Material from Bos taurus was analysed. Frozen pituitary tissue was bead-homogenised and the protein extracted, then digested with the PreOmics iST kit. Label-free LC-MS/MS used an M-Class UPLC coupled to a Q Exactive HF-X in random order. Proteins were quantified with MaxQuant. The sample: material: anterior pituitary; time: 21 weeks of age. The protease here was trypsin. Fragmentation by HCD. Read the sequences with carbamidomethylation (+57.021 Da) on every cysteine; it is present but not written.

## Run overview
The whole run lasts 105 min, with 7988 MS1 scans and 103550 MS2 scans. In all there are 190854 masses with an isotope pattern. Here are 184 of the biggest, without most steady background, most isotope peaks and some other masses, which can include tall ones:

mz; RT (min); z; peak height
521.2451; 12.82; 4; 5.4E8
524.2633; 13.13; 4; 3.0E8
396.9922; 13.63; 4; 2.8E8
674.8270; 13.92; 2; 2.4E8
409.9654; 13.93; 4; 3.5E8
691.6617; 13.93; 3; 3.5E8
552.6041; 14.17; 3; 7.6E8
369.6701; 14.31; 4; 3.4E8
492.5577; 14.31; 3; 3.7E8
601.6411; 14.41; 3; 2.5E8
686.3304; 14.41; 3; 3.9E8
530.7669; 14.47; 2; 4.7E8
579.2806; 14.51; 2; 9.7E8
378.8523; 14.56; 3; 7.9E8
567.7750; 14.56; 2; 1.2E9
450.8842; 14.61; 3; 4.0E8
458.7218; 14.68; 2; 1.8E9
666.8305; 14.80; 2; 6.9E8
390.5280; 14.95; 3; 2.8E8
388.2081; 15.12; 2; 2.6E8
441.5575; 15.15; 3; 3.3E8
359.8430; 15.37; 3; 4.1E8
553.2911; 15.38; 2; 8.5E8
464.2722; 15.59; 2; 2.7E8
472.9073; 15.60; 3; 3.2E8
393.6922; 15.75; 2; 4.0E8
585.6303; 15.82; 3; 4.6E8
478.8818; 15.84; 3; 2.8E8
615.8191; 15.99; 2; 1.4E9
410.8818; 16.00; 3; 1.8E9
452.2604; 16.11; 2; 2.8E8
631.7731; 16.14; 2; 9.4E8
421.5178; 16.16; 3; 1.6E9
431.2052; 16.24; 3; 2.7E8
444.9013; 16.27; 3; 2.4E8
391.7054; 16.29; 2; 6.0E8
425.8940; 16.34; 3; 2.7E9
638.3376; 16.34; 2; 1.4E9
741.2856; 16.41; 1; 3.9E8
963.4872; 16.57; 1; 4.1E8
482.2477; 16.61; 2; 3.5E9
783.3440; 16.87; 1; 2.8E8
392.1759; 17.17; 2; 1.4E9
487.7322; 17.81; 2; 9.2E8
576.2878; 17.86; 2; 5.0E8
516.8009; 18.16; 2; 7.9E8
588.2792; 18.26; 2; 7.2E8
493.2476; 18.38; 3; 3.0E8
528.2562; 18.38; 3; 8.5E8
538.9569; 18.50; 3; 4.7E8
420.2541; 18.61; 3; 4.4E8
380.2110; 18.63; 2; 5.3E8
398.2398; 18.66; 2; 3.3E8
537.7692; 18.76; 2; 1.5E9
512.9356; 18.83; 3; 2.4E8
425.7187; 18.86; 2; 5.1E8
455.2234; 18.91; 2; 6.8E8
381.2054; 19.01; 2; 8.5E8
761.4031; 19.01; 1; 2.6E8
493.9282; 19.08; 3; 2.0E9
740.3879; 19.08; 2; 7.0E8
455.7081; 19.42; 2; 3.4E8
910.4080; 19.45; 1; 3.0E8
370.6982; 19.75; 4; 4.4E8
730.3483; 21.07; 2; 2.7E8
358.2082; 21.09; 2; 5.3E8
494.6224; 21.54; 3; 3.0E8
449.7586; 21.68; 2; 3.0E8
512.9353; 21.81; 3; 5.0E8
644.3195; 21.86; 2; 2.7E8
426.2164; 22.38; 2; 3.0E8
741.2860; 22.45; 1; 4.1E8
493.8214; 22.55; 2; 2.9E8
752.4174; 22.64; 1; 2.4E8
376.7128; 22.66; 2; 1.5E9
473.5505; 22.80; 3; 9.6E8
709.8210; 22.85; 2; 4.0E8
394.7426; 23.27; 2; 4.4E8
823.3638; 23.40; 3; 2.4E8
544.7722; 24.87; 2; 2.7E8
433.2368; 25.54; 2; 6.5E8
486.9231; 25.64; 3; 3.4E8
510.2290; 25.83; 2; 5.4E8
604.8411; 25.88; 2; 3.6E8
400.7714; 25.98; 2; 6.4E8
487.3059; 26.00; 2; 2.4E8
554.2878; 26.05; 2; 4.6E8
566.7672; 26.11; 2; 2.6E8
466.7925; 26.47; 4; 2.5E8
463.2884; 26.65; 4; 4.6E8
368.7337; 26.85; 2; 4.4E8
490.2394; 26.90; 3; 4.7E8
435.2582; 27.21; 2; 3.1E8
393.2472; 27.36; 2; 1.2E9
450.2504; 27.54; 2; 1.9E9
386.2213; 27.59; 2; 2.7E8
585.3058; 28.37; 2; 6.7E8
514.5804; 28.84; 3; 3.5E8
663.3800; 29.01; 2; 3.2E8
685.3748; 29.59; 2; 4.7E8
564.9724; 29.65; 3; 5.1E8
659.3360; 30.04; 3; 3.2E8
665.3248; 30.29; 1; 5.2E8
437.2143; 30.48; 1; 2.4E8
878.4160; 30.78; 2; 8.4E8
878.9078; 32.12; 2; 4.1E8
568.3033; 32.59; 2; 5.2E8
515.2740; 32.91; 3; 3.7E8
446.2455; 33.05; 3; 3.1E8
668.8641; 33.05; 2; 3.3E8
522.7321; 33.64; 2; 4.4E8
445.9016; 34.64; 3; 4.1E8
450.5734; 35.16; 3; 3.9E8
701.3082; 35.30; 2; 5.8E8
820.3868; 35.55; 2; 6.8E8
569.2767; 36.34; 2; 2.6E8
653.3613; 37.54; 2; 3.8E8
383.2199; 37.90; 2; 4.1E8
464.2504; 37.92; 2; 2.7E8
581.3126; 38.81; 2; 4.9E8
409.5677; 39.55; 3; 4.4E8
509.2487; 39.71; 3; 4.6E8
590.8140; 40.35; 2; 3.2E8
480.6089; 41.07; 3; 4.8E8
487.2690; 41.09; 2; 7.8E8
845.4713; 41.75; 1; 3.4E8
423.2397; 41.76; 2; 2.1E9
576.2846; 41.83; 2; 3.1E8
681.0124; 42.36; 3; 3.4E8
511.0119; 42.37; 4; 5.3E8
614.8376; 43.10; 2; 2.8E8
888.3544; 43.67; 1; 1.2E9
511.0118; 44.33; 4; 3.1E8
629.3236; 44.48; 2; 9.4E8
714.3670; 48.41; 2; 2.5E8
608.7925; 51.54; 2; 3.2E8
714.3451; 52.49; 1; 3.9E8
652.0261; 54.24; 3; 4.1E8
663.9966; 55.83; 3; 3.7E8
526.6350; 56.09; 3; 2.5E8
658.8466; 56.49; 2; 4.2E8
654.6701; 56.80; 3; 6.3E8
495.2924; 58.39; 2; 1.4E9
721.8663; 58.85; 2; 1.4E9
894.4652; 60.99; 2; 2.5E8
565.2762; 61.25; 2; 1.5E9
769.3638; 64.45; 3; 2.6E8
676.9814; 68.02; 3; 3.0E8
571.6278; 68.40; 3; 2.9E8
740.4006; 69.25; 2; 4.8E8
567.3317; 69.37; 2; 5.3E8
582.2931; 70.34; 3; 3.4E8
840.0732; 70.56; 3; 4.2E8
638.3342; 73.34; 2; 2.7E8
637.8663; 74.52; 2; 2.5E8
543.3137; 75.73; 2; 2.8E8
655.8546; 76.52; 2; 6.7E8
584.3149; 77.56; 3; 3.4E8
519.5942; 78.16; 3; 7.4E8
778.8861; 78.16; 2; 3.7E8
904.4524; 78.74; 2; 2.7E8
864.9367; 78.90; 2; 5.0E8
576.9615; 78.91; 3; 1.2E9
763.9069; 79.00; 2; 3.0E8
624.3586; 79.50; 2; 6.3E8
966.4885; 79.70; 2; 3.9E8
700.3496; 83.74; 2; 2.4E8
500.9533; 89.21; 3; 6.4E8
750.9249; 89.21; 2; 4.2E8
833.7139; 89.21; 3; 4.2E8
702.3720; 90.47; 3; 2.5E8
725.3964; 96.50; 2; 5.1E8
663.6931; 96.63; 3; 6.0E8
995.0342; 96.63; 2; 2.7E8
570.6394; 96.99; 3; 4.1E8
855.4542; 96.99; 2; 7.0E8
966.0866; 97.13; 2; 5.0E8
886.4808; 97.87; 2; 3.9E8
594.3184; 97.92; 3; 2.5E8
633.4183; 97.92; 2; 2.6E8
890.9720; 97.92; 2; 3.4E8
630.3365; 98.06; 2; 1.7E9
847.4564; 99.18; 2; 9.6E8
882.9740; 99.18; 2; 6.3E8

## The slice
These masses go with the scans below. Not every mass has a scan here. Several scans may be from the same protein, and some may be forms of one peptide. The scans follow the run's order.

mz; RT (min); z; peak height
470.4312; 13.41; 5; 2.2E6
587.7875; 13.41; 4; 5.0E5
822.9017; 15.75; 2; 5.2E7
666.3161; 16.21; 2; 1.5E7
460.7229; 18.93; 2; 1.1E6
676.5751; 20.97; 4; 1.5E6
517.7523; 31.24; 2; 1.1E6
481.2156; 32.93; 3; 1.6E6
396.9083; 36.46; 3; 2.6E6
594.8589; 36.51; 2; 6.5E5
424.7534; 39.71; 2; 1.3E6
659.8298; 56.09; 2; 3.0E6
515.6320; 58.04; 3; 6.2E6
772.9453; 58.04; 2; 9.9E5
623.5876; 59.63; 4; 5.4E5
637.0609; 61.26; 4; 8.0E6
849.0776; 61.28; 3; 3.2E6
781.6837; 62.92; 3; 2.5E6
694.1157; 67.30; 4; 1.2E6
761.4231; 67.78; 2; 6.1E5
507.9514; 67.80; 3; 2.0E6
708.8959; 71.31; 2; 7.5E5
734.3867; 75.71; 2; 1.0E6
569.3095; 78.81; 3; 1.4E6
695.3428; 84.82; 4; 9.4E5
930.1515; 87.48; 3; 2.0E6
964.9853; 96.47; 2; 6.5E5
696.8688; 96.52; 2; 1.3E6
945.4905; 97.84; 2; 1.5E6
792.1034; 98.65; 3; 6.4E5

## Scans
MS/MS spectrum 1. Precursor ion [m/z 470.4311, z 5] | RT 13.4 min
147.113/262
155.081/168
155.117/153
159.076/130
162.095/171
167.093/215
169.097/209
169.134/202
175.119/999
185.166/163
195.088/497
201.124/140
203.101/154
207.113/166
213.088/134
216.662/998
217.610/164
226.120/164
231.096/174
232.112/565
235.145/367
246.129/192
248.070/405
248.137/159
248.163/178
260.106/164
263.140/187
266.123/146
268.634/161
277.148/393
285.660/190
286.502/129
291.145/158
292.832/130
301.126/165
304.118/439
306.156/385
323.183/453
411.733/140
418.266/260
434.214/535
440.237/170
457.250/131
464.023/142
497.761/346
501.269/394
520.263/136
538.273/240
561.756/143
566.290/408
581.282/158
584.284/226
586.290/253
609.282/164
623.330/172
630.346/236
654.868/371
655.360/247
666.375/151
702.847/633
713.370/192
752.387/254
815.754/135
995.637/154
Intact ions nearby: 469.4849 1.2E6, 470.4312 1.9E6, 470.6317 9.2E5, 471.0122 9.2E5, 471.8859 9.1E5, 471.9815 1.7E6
Explained peaks: 162.095 b3^2, 169.097 b2-NH3, 175.119 y1, 217.610 b4-NH3^2, 291.145 b5-NH3^2, 306.156 b3-NH3, 323.183 b3, 411.733 y6^2, 434.214 b4-NH3, 457.250 internal GDRK, 497.761 y8^2, 520.263 y4-H2O, 538.273 y4, 566.290 y9^2, 581.282 b5-NH3, 584.284 y14^3, 609.282 b10^2, 666.375 y5, 702.847 y11^2, 752.387 y12^2
Matches: {"KGHQFSCVCLHGDRKPHER": "confident"}

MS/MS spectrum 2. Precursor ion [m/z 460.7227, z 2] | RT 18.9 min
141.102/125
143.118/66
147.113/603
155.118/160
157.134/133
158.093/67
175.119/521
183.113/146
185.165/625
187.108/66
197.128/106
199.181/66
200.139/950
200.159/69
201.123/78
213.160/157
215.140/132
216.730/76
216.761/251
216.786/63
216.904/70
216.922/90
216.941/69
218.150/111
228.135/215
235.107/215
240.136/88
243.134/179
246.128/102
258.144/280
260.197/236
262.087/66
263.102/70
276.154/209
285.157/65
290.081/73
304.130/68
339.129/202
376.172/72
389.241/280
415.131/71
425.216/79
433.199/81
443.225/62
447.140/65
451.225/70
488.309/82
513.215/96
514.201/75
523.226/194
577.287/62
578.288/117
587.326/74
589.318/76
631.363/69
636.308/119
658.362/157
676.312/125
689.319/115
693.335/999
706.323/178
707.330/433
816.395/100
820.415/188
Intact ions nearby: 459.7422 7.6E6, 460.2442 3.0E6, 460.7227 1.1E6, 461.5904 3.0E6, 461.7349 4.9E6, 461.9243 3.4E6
Explained peaks: 147.113 y1, 258.144 y2-H2O, 262.087 a2, 276.154 y2, 290.081 b2, 389.241 y3, 514.201 b4-H2O, 631.363 y5
Matches: {"CEELLEK": "probable", "CEELIEK": "unlikely"}
The sequence fits with Ile and with Leu.

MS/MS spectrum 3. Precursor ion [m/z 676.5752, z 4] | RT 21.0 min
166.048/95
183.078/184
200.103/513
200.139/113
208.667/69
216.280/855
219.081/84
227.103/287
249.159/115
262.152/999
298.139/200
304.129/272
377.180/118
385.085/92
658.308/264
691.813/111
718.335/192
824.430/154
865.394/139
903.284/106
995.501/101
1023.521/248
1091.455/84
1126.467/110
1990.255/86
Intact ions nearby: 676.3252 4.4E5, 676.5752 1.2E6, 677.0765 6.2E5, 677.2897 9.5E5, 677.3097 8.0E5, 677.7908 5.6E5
Explained peaks: 183.078 b2-NH3, 200.103 b2, 227.103 internal EP, 262.152 y2, 298.139 internal EPA, 377.180 y3, 691.813 y12^2, 718.335 y13-H2O^2, 1023.521 b9
Matches: {"AQLEQREPAPEAPGESQQHELDSR selected as M+1": "possible"}

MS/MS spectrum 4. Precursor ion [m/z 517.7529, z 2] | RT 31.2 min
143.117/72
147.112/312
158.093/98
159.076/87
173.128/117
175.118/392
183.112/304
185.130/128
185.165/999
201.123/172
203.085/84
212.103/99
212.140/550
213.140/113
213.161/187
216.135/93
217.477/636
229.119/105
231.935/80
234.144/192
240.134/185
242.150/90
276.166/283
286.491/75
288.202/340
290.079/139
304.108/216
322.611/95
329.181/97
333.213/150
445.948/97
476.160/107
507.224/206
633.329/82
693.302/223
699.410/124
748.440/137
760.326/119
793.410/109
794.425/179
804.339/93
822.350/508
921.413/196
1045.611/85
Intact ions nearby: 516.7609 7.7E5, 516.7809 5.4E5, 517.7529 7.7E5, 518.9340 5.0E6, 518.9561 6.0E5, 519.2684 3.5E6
Explained peaks: 147.112 y1, 185.165 a2, 201.123 y2-NH3, 213.161 b2, 329.181 y3-H2O, 476.160 internal EWC, 507.224 y4, 693.302 y5, 804.339 y6-H2O, 822.350 y6, 921.413 y7
Matches: {"LVEWCEAK": "probable"}

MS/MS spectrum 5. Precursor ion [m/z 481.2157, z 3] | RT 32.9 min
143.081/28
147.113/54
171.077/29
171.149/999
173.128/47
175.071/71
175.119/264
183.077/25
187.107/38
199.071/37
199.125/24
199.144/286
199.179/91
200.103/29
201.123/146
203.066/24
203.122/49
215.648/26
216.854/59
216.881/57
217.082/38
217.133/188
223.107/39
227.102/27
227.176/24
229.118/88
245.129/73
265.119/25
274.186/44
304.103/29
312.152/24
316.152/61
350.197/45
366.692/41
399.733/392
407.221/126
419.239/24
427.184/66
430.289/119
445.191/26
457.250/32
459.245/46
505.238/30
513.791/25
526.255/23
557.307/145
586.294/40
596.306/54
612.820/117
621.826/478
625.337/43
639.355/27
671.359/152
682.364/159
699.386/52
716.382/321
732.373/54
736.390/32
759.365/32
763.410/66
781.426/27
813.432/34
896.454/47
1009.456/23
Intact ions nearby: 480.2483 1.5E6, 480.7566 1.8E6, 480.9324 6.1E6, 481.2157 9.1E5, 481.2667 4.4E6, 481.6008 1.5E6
Explained peaks: 175.071 a2, 175.119 y1, 203.066 b2, 459.245 y3, 505.238 y7^2, 596.306 y4, 759.365 y5, 1009.456 y7
Matches: {"DSMVSYYHFHR": "probable"}

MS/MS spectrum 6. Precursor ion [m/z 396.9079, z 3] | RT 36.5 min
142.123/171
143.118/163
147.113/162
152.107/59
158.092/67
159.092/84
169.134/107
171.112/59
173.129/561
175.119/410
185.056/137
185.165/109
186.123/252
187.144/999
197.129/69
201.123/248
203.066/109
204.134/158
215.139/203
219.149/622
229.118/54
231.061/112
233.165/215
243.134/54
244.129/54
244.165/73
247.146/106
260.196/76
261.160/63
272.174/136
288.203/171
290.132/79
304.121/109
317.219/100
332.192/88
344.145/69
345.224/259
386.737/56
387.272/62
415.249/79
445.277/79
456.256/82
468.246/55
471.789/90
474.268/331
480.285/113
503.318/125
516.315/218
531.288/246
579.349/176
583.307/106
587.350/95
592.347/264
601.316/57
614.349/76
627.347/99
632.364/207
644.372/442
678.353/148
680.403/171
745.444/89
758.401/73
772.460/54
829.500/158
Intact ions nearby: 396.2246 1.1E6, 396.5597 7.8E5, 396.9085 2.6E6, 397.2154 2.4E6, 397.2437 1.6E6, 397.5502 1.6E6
Explained peaks: 158.092 y1-NH3, 175.119 y1, 219.149 a2, 247.146 b2, 288.203 y2, 386.737 y6^2, 387.272 y3, 415.249 y7^2, 471.789 y8^2, 516.315 y4, 627.347 y5-NH3, 644.372 y5, 772.460 y6
Matches: {"FVLGKQEVIR": "confident"}

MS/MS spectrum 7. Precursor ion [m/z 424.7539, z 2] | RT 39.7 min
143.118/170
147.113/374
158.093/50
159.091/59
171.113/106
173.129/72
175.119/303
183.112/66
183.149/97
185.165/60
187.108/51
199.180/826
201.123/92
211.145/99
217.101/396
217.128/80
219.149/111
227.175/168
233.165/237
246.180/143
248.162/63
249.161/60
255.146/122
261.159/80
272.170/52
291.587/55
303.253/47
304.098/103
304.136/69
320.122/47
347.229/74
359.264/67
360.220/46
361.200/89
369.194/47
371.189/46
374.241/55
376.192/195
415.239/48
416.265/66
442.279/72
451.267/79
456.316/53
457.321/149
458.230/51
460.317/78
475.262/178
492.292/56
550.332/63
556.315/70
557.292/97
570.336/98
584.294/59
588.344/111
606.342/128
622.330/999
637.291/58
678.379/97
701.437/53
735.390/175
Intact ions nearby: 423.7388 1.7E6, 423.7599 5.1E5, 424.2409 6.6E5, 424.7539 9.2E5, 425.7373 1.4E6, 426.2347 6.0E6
Explained peaks: 158.093 y1-NH3, 175.119 y1, 199.180 a2, 227.175 b2, 374.241 b3, 376.192 y3, 458.230 y4-NH3, 475.262 y4, 622.330 y5
Matches: {"LIFVSNR": "probable"}

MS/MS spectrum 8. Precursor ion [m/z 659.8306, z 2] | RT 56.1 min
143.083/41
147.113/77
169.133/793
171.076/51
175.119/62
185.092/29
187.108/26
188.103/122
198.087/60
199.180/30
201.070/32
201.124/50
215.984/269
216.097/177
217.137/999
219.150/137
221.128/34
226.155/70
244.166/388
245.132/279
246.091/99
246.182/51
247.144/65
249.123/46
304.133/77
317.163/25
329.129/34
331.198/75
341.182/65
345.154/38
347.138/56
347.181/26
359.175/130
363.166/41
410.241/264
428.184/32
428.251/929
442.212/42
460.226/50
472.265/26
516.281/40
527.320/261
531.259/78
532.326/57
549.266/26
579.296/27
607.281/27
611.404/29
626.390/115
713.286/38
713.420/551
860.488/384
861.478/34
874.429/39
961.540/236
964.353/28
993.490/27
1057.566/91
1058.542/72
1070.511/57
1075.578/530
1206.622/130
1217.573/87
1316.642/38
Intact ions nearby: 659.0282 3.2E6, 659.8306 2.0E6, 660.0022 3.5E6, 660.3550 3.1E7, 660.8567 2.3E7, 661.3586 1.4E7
Explained peaks: no ion series assigned
Matches: no peptide assigned
Several fragments fit a peptide of similar m/z: IMNTFSVVPSPK, 2+, precursor 660.35. Ions: 147.113 y1, 244.166 y2, 245.132 b2, 331.198 y3, 359.175 b3, 428.251 y4, 460.226 b4, 527.320 y5, 626.390 y6, 713.420 y7, 860.488 y8, 961.540 y9, 1075.578 y10, 1206.622 y11

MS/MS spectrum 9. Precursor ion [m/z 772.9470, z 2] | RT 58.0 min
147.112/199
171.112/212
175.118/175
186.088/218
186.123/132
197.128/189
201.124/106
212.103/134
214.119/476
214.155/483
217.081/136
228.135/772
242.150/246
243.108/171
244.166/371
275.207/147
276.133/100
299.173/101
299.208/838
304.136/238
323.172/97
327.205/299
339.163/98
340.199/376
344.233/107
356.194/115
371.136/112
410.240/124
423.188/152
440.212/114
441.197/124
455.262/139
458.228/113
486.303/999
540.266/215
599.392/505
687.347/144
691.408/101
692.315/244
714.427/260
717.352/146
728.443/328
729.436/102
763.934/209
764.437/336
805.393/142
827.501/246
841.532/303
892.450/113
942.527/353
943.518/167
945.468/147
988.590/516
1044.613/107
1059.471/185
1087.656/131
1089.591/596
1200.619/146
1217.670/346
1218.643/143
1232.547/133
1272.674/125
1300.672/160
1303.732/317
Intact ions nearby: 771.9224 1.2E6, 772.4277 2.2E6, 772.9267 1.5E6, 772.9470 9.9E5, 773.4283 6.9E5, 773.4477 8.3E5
Explained peaks: 147.112 y1, 214.155 a2, 242.150 b2, 440.212 b4-H2O, 441.197 b4-NH3, 458.228 b4, 540.266 b5-NH3, 687.347 b6-NH3, 728.443 y6, 763.934 precursor-H2O^2, 764.437 precursor-NH3^2, 841.532 y7, 988.590 y8, 1087.656 y9, 1303.732 y11
Matches: {"QLSEVFIQLPSRK": "confident"}

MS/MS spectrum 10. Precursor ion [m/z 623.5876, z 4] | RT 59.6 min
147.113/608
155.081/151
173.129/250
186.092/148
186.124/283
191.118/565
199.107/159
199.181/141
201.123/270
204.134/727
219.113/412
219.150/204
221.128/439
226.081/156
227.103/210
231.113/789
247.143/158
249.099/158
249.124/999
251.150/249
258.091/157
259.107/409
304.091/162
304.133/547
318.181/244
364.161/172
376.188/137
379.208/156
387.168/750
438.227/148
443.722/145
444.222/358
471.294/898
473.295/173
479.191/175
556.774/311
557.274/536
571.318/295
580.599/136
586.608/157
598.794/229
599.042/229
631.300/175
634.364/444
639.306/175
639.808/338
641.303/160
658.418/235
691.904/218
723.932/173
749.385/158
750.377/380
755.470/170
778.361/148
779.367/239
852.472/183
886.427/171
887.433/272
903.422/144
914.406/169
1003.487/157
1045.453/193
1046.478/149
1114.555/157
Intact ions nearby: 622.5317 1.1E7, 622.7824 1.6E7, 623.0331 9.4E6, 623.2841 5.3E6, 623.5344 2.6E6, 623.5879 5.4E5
Explained peaks: 147.113 y1, 191.118 a2, 219.113 b2, 318.181 b3, 658.418 y11^2, 723.932 y12^2, 852.472 y14^2, 1003.487 b17^2
Matches: {"AFVVENQPCMPQTLHRPLILK": "probable"}

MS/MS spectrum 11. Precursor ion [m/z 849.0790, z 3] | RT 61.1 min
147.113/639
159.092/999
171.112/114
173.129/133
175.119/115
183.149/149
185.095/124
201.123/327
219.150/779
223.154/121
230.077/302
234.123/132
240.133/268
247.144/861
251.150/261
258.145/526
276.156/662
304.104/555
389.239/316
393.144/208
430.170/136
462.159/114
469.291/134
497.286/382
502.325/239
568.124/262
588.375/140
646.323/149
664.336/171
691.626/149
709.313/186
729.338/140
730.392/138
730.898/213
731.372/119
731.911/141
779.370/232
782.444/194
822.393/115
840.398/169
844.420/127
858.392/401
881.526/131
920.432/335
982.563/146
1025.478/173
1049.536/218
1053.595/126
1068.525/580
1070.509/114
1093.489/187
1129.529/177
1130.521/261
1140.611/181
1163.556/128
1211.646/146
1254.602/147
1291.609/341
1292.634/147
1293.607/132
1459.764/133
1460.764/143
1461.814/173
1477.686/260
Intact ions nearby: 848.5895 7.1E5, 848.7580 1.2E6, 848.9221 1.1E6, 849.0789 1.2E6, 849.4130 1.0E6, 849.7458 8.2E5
Compared with scan 2, this peptide measures about 1624.78 Da heavier. Recurring here: scan 2's y1, y2 and y3.
Explained peaks: 147.113 y1, 159.092 imm W, 219.150 a2, 223.154 internal IH-CO, 247.144 b2, 251.150 internal IH, 258.145 y2-H2O, 276.156 y2, 389.239 y3, 430.170 internal WGAD, 469.291 a4, 497.286 b4, 502.325 y4, 646.323 y11^2, 729.338 y18^3, 840.398 b7-H2O, 844.420 y14^2, 858.392 b7, 920.432 y7, 1068.525 b9, 1093.489 y18^2, 1163.556 y9, 1254.602 b10, 1291.609 y11, 1293.607 b11-H2O, 1477.686 y12
Matches: {"FVIHCNSPIWGADKCEELLEK": "confident"}

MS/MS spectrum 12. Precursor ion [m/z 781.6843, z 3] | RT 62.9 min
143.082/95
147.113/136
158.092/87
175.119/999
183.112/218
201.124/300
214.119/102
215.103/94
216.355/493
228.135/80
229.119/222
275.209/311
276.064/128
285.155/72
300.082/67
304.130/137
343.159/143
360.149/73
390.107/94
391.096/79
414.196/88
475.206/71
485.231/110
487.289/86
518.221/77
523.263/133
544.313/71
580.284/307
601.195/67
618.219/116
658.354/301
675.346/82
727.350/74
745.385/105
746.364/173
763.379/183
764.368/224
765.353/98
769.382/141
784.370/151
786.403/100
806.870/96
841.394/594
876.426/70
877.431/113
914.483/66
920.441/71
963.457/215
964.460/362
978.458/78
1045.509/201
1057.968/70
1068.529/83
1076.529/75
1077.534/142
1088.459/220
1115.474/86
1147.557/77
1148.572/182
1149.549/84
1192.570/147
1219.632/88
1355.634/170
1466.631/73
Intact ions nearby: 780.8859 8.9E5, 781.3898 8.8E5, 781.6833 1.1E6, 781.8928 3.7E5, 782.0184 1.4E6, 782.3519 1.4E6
Explained peaks: 147.113 y1, 201.124 a2, 229.119 b2, 275.209 y2, 343.159 internal DNL, 390.107 internal CDN, 487.289 y4, 523.263 y10^2, 544.313 y5, 601.195 b5-NH3, 618.219 b5, 658.354 y7, 769.382 y8-NH3, 786.403 y8, 806.870 y14^2, 914.483 y9, 920.441 y16^2, 1045.509 y10, 1057.968 y18^2, 1115.474 y19^2, 1192.570 y11, 1355.634 y12
Matches: {"IDCDNLEQYFMQQGGGPDKK": "confident"}

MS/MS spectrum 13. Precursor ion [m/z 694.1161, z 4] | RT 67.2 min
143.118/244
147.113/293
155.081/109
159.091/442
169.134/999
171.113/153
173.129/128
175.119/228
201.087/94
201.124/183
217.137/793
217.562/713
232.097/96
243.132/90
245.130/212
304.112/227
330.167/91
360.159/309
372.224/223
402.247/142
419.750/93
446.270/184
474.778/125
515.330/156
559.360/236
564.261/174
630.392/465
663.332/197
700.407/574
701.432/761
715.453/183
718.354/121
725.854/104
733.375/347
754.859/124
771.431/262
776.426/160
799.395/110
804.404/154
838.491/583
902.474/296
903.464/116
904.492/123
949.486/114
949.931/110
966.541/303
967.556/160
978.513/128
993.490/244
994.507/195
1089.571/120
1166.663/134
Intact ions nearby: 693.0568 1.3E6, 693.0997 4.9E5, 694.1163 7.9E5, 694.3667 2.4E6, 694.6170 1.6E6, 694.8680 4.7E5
Explained peaks: 175.119 y1, 217.137 a2, 245.130 b2, 360.159 b3, 419.750 y8^2, 446.270 y4, 474.778 y9-H2O^2, 559.360 y5, 630.392 y6, 701.432 y7, 754.859 b13^2, 776.426 y15^2, 804.404 b14^2, 838.491 y8, 966.541 y9, 994.507 b8, 1166.663 y11
Matches: {"LMDLLDRHVEDGNVTVQHAALSALR": "confident"}

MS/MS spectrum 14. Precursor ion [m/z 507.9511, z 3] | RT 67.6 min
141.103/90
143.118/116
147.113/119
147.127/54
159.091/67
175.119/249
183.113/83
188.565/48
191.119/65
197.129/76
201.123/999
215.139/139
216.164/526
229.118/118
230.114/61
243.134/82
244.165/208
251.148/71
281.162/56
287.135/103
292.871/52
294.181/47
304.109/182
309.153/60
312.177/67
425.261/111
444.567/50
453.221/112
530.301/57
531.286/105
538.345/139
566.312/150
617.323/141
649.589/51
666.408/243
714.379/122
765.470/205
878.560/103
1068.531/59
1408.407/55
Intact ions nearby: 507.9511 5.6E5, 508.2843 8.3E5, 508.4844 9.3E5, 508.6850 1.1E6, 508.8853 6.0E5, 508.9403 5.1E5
Explained peaks: 175.119 y1, 201.123 a2, 215.139 internal LE-CO, 229.118 b2, 243.134 internal LE, 251.148 internal LH, 287.135 internal SAQ, 312.177 y2, 425.261 y3, 538.345 y4, 666.408 y5, 765.470 y6, 878.560 y7
Matches: {"DLESAQLVQILHR": "confident"}

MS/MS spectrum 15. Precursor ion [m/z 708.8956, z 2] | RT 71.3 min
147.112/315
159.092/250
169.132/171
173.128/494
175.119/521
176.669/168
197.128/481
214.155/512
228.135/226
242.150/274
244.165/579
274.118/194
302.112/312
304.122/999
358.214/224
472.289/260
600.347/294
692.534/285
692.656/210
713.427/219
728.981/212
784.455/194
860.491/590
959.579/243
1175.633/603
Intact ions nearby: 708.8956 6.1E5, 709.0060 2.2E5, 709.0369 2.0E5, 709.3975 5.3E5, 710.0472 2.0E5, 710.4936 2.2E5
Relative to scan 9, this peptide measures about 128.10 Da lighter. The peaks in common include that scan's b2. Moved by the same mass: scan 9's y6 to 600.347 (y5 here), y7 to 713.427 (y6 here), y8 to 860.491 (y7 here), y11 to 1175.633 (y10 here).
Explained peaks: 175.119 y1, 214.155 a2, 242.150 b2, 472.289 y4, 600.347 y5, 713.427 y6, 860.491 y7, 959.579 y8, 1175.633 y10
Matches: {"QLSEVFIQLPSR": "confident"}

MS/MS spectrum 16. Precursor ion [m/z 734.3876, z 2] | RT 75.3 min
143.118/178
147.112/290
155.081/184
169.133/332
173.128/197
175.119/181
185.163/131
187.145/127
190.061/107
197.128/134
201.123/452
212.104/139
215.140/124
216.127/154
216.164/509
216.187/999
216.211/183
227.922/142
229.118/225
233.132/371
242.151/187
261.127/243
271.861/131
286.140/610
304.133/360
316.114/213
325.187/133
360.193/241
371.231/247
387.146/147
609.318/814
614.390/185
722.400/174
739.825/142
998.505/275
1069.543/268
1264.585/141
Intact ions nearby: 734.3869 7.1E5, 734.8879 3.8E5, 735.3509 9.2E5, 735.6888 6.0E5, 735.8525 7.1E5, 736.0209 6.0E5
Explained peaks: 147.112 y1, 201.123 a2, 229.118 b2, 242.151 internal GLA, 261.127 y2-NH3, 286.140 b3, 609.318 y5, 722.400 y6, 998.505 y8, 1069.543 y9
Matches: {"DLGLAFEIPPHMK": "confident"}

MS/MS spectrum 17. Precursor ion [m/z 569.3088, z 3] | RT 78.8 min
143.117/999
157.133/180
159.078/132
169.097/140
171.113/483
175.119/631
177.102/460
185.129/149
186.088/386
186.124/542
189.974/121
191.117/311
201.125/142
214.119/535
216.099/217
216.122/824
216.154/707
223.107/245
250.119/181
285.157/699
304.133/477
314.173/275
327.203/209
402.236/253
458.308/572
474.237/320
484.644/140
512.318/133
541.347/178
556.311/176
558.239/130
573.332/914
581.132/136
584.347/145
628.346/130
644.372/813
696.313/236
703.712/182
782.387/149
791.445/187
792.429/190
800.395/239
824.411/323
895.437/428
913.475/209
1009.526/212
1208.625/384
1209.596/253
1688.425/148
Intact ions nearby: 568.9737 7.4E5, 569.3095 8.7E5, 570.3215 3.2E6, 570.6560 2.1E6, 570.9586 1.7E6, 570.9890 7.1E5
Explained peaks: 143.117 a2, 171.113 b2, 175.119 y1, 285.157 b3, 314.173 internal IAE, 327.203 internal NVI, 696.313 y5, 824.411 y6, 895.437 y7, 1208.625 y10
Matches: {"VANVIAEIAKNEFMR selected as M+1": "confident"}

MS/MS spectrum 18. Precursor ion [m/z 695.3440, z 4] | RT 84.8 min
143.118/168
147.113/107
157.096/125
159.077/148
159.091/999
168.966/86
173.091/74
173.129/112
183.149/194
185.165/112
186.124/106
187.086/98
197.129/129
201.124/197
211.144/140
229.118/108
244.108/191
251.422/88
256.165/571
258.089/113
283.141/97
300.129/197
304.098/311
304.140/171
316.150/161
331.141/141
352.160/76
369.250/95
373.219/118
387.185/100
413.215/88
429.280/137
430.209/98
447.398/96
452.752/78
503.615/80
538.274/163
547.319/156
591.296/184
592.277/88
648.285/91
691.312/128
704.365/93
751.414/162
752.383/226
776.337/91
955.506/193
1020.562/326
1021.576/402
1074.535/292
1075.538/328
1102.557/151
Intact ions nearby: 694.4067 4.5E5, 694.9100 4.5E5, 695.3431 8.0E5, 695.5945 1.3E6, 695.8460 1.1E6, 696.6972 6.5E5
Explained peaks: 147.113 y1, 157.096 b2, 159.091 imm W, 316.150 internal SLD, 331.141 internal GWS, 387.185 internal ASLD, 430.209 b4, 547.319 y6, 648.285 b6, 751.414 y8, 752.383 y15^2, 776.337 b7, 955.506 y10, 1102.557 y11
Matches: {"VGWSSMQASLDLGTDKFGFGFGGTGKK": "probable"}

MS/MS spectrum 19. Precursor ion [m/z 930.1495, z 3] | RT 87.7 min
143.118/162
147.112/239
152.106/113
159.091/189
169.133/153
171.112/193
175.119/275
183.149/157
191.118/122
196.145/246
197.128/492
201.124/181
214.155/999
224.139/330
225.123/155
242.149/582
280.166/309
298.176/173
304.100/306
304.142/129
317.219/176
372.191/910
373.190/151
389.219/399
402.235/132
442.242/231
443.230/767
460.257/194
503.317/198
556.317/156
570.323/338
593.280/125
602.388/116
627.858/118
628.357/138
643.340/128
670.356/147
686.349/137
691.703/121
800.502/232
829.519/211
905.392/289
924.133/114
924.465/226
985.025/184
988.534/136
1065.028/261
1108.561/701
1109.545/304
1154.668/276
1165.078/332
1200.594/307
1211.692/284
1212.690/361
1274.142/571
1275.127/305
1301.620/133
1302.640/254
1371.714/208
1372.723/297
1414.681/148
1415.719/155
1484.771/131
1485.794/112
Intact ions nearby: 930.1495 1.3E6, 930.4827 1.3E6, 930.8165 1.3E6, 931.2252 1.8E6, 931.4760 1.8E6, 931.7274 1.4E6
Explained peaks: 175.119 y1, 201.124 internal LS, 214.155 a2, 224.139 b2-H2O, 225.123 b2-NH3, 242.149 b2, 372.191 b3-NH3, 389.219 b3, 442.242 b4-H2O, 443.230 b4-NH3, 460.257 b4, 556.317 b5-NH3, 627.858 y11^2, 628.357 y11^2 13C, 643.340 b6-NH3, 800.502 y7, 924.133 precursor-H2O^3, 924.465 precursor-NH3^3, 985.025 y18^2, 1065.028 y19^2, 1108.561 y20^2, 1165.078 y21^2, 1200.594 y22^2, 1274.142 y23^2
Matches: {"QLFALSCTAEEQGVLPEDLSGVIRR": "probable"}
Likely also present: SDTQRDTTPLSVLCGPDIQVVSVGIK, 3+, precursor 929.15. Ions: 147.112 y1, 317.219 y3, 503.317 y5, 602.388 y6, 905.392 b8, 1154.668 y11, 1211.692 y12, 1301.620 b12

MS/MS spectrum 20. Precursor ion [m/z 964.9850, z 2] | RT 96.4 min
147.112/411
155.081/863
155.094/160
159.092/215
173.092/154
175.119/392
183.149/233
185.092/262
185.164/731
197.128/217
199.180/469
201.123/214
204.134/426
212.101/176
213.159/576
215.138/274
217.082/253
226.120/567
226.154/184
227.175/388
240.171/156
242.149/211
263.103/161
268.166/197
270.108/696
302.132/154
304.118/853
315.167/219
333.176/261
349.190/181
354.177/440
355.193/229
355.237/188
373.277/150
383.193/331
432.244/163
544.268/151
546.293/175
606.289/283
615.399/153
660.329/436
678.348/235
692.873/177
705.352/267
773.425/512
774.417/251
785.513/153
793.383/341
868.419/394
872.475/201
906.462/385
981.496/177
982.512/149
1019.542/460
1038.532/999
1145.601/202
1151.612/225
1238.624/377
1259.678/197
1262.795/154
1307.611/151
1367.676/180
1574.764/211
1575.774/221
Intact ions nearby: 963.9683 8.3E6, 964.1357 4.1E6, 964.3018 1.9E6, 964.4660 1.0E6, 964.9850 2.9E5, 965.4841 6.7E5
Explained peaks: 147.112 y1, 185.164 a2, 201.123 y2-NH3, 213.159 b2, 349.190 y3, 544.268 b5-H2O, 606.289 y5, 705.352 y6, 868.419 y7, 906.462 y16-H2O^2, 981.496 y8, 1038.532 y9, 1151.612 y10, 1238.624 y11, 1367.676 y12
Matches: {"VLFDSESIGIYVQEMAK": "confident"}

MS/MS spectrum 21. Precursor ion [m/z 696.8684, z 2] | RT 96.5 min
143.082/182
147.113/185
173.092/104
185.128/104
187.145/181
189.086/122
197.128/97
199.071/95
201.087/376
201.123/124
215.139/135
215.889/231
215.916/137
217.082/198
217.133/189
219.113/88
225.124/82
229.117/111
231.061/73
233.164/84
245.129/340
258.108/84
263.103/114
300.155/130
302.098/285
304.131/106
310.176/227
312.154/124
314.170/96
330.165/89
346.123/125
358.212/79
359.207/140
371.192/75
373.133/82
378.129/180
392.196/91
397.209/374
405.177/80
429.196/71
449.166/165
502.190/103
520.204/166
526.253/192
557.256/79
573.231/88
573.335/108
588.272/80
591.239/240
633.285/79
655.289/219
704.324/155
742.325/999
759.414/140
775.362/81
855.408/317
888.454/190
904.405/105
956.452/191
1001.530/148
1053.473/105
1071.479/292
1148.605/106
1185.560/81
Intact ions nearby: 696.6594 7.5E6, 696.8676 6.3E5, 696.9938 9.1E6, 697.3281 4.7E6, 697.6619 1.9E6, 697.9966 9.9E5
Explained peaks: 217.133 a2, 245.129 b2, 359.207 y3, 392.196 b3, 573.335 y5, 759.414 y6, 888.454 y7, 1001.530 y8, 1148.605 y9
Matches: {"FPFIEWTIPSR": "probable"}
Likely also present: AAFDDAIAELDTLSEESYK, 3+, precursor 696.66. Ions: 143.082 b2, 147.113 y1, 310.176 y2, 397.209 y3, 405.177 b4, 520.204 b5, 526.253 y4, 591.239 b6, 655.289 y5, 704.324 b7, 742.325 y6, 775.362 b8, 855.408 y7, 904.405 b9, 956.452 y8, 1071.479 y9

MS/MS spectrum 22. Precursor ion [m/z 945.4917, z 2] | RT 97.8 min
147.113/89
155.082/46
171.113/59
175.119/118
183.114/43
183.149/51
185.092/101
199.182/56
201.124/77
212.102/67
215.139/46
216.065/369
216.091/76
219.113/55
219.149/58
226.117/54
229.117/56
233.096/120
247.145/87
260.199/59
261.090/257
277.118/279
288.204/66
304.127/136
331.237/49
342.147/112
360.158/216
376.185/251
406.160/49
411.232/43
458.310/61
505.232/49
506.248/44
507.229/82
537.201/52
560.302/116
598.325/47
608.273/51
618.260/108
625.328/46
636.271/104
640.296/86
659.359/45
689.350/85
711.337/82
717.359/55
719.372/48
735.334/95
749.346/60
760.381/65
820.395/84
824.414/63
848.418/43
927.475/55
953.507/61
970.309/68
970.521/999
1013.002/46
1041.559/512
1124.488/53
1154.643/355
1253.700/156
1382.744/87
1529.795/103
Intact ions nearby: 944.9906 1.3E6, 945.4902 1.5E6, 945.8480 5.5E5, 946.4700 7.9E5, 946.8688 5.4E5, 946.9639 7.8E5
Explained peaks: 147.113 y1, 201.124 internal EV-CO, 219.149 internal VF-CO, 229.117 internal EV, 233.096 a2, 247.145 internal VF, 260.199 y2, 261.090 b2, 277.118 internal FE, 331.237 y3, 342.147 b3-H2O, 360.158 b3, 376.185 internal VFE, 507.229 b4, 560.302 y5, 608.273 a5, 618.260 b5-H2O, 636.271 b5, 640.296 internal PLAEND, 689.350 y6, 735.334 b6, 760.381 y7, 848.418 b7, 953.507 y9-NH3, 970.521 y9, 1041.559 y10, 1154.643 y11, 1253.700 y12, 1382.744 y13, 1529.795 y14
Matches: {"EMVFEVLAPLAENDAIK selected as M+1": "confident"}

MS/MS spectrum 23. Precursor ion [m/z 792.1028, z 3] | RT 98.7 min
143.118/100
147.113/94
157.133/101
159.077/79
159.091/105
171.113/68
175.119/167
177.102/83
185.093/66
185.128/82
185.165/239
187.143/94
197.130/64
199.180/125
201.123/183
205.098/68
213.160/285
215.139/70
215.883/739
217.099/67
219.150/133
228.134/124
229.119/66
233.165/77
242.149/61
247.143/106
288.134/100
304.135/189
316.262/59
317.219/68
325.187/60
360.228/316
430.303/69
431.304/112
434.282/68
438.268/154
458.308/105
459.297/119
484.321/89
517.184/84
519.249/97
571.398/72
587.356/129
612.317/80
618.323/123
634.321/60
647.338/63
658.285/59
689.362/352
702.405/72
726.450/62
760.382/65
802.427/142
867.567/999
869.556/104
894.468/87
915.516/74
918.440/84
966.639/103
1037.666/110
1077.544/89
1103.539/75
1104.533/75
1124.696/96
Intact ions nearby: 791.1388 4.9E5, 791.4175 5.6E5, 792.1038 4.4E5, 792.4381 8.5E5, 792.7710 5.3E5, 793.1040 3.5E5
Explained peaks: 147.113 y1, 185.165 a2, 213.160 b2, 317.219 y3, 325.187 internal PLN, 360.228 b3, 430.303 y4, 431.304 a4, 434.282 y8^2, 438.268 internal PLNL, 459.297 b4, 587.356 b5, 867.567 y8, 894.468 y18^2, 918.440 b9, 966.639 y9, 1037.666 y10, 1103.539 b11, 1104.533 b11 13C, 1124.696 y11
Matches: {"VIFVQGGGCGQFSAVPLNLIGLK": "confident"}

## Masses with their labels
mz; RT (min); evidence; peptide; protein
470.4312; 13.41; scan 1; KGHQFSCVCLHGDRKPHER; DDX1
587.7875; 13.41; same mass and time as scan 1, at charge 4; KGHQFSCVCLHGDRKPHER; DDX1
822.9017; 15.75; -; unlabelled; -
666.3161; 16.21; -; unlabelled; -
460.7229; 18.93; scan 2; CEELLEK; MACROH2A1
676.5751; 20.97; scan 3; AQLEQREPAPEAPGESQQHELDSR selected as M+1 (uncertain); STAT2, if the peptide is right
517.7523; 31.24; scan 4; LVEWCEAK; RAP1GDS1
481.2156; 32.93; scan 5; DSMVSYYHFHR; Sulfotransferase (A0AAA9RW31)
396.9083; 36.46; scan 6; FVLGKQEVIR; FKBP1A
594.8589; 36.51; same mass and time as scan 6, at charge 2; FVLGKQEVIR; FKBP1A
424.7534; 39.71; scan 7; LIFVSNR; STAT2
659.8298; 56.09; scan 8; unlabelled; -
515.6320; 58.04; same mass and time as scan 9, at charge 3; QLSEVFIQLPSRK; SMARCA2
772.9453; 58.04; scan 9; QLSEVFIQLPSRK; SMARCA2
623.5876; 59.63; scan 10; AFVVENQPCMPQTLHRPLILK; STAT2
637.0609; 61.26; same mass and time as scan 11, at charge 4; FVIHCNSPIWGADKCEELLEK; MACROH2A1
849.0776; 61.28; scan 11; FVIHCNSPIWGADKCEELLEK; MACROH2A1
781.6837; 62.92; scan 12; IDCDNLEQYFMQQGGGPDKK; DDX1
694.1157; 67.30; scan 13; LMDLLDRHVEDGNVTVQHAALSALR; a variant or close relative of RAP1GDS1
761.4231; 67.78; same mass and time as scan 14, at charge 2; DLESAQLVQILHR; RAP1GDS1
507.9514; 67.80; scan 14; DLESAQLVQILHR; RAP1GDS1
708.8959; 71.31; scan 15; QLSEVFIQLPSR; SMARCA2
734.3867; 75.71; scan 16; DLGLAFEIPPHMK; DDX1
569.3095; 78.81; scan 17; VANVIAEIAKNEFMR selected as M+1; RAP1GDS1
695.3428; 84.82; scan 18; VGWSSMQASLDLGTDKFGFGFGGTGKK; DDX1
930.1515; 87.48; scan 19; QLFALSCTAEEQGVLPEDLSGVIRR; GNAI2
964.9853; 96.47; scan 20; VLFDSESIGIYVQEMAK; MACROH2A1
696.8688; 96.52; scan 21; FPFIEWTIPSR; Sulfotransferase (A0AAA9RW31)
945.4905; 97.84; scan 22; EMVFEVLAPLAENDAIK selected as M+1; RAP1GDS1
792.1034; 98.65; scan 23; VIFVQGGGCGQFSAVPLNLIGLK; PSAT1

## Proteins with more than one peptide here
- Scans 1, 12, 16 and 18: 4 peptides of ATP-dependent RNA helicase DDX1 (DDX1, Q0IIK5). These scans cover residues 147-173, 211-223 and 517-554 of its 740 residues.
- Scans 2, 11 and 20: 3 peptides of Core histone macro-H2A (MACROH2A1, A0AAA9TLZ5). These scans cover residues 272-292 and 352-368 of its 372 residues.
- Scans 4, 13, 14, 17 and 22: 5 peptides of Rap1 GTPase-GDP dissociation stimulator 1 (RAP1GDS1, Q04173) or of its close relatives.
- Scans 5 and 21: 2 peptides of Sulfotransferase (LOC100300896, A0AAA9RW31). These scans cover residues 81-91 and 137-147 of its 309 residues.
- Scans 7 and 10: 2 peptides of Signal transducer and activator of transcription (STAT2, E1B8Z4). These scans cover residues 315-335 and 695-701 of its 857 residues. Scan 3 may belong here too.
- Scans 9 and 15: 2 peptides of SWI/SNF related, matrix associated, actin dependent regulator of chromatin, subfamily a, member 2 (SMARCA2, A0A3Q1LRS4). These scans cover residues 1404-1416 of its 1572 residues.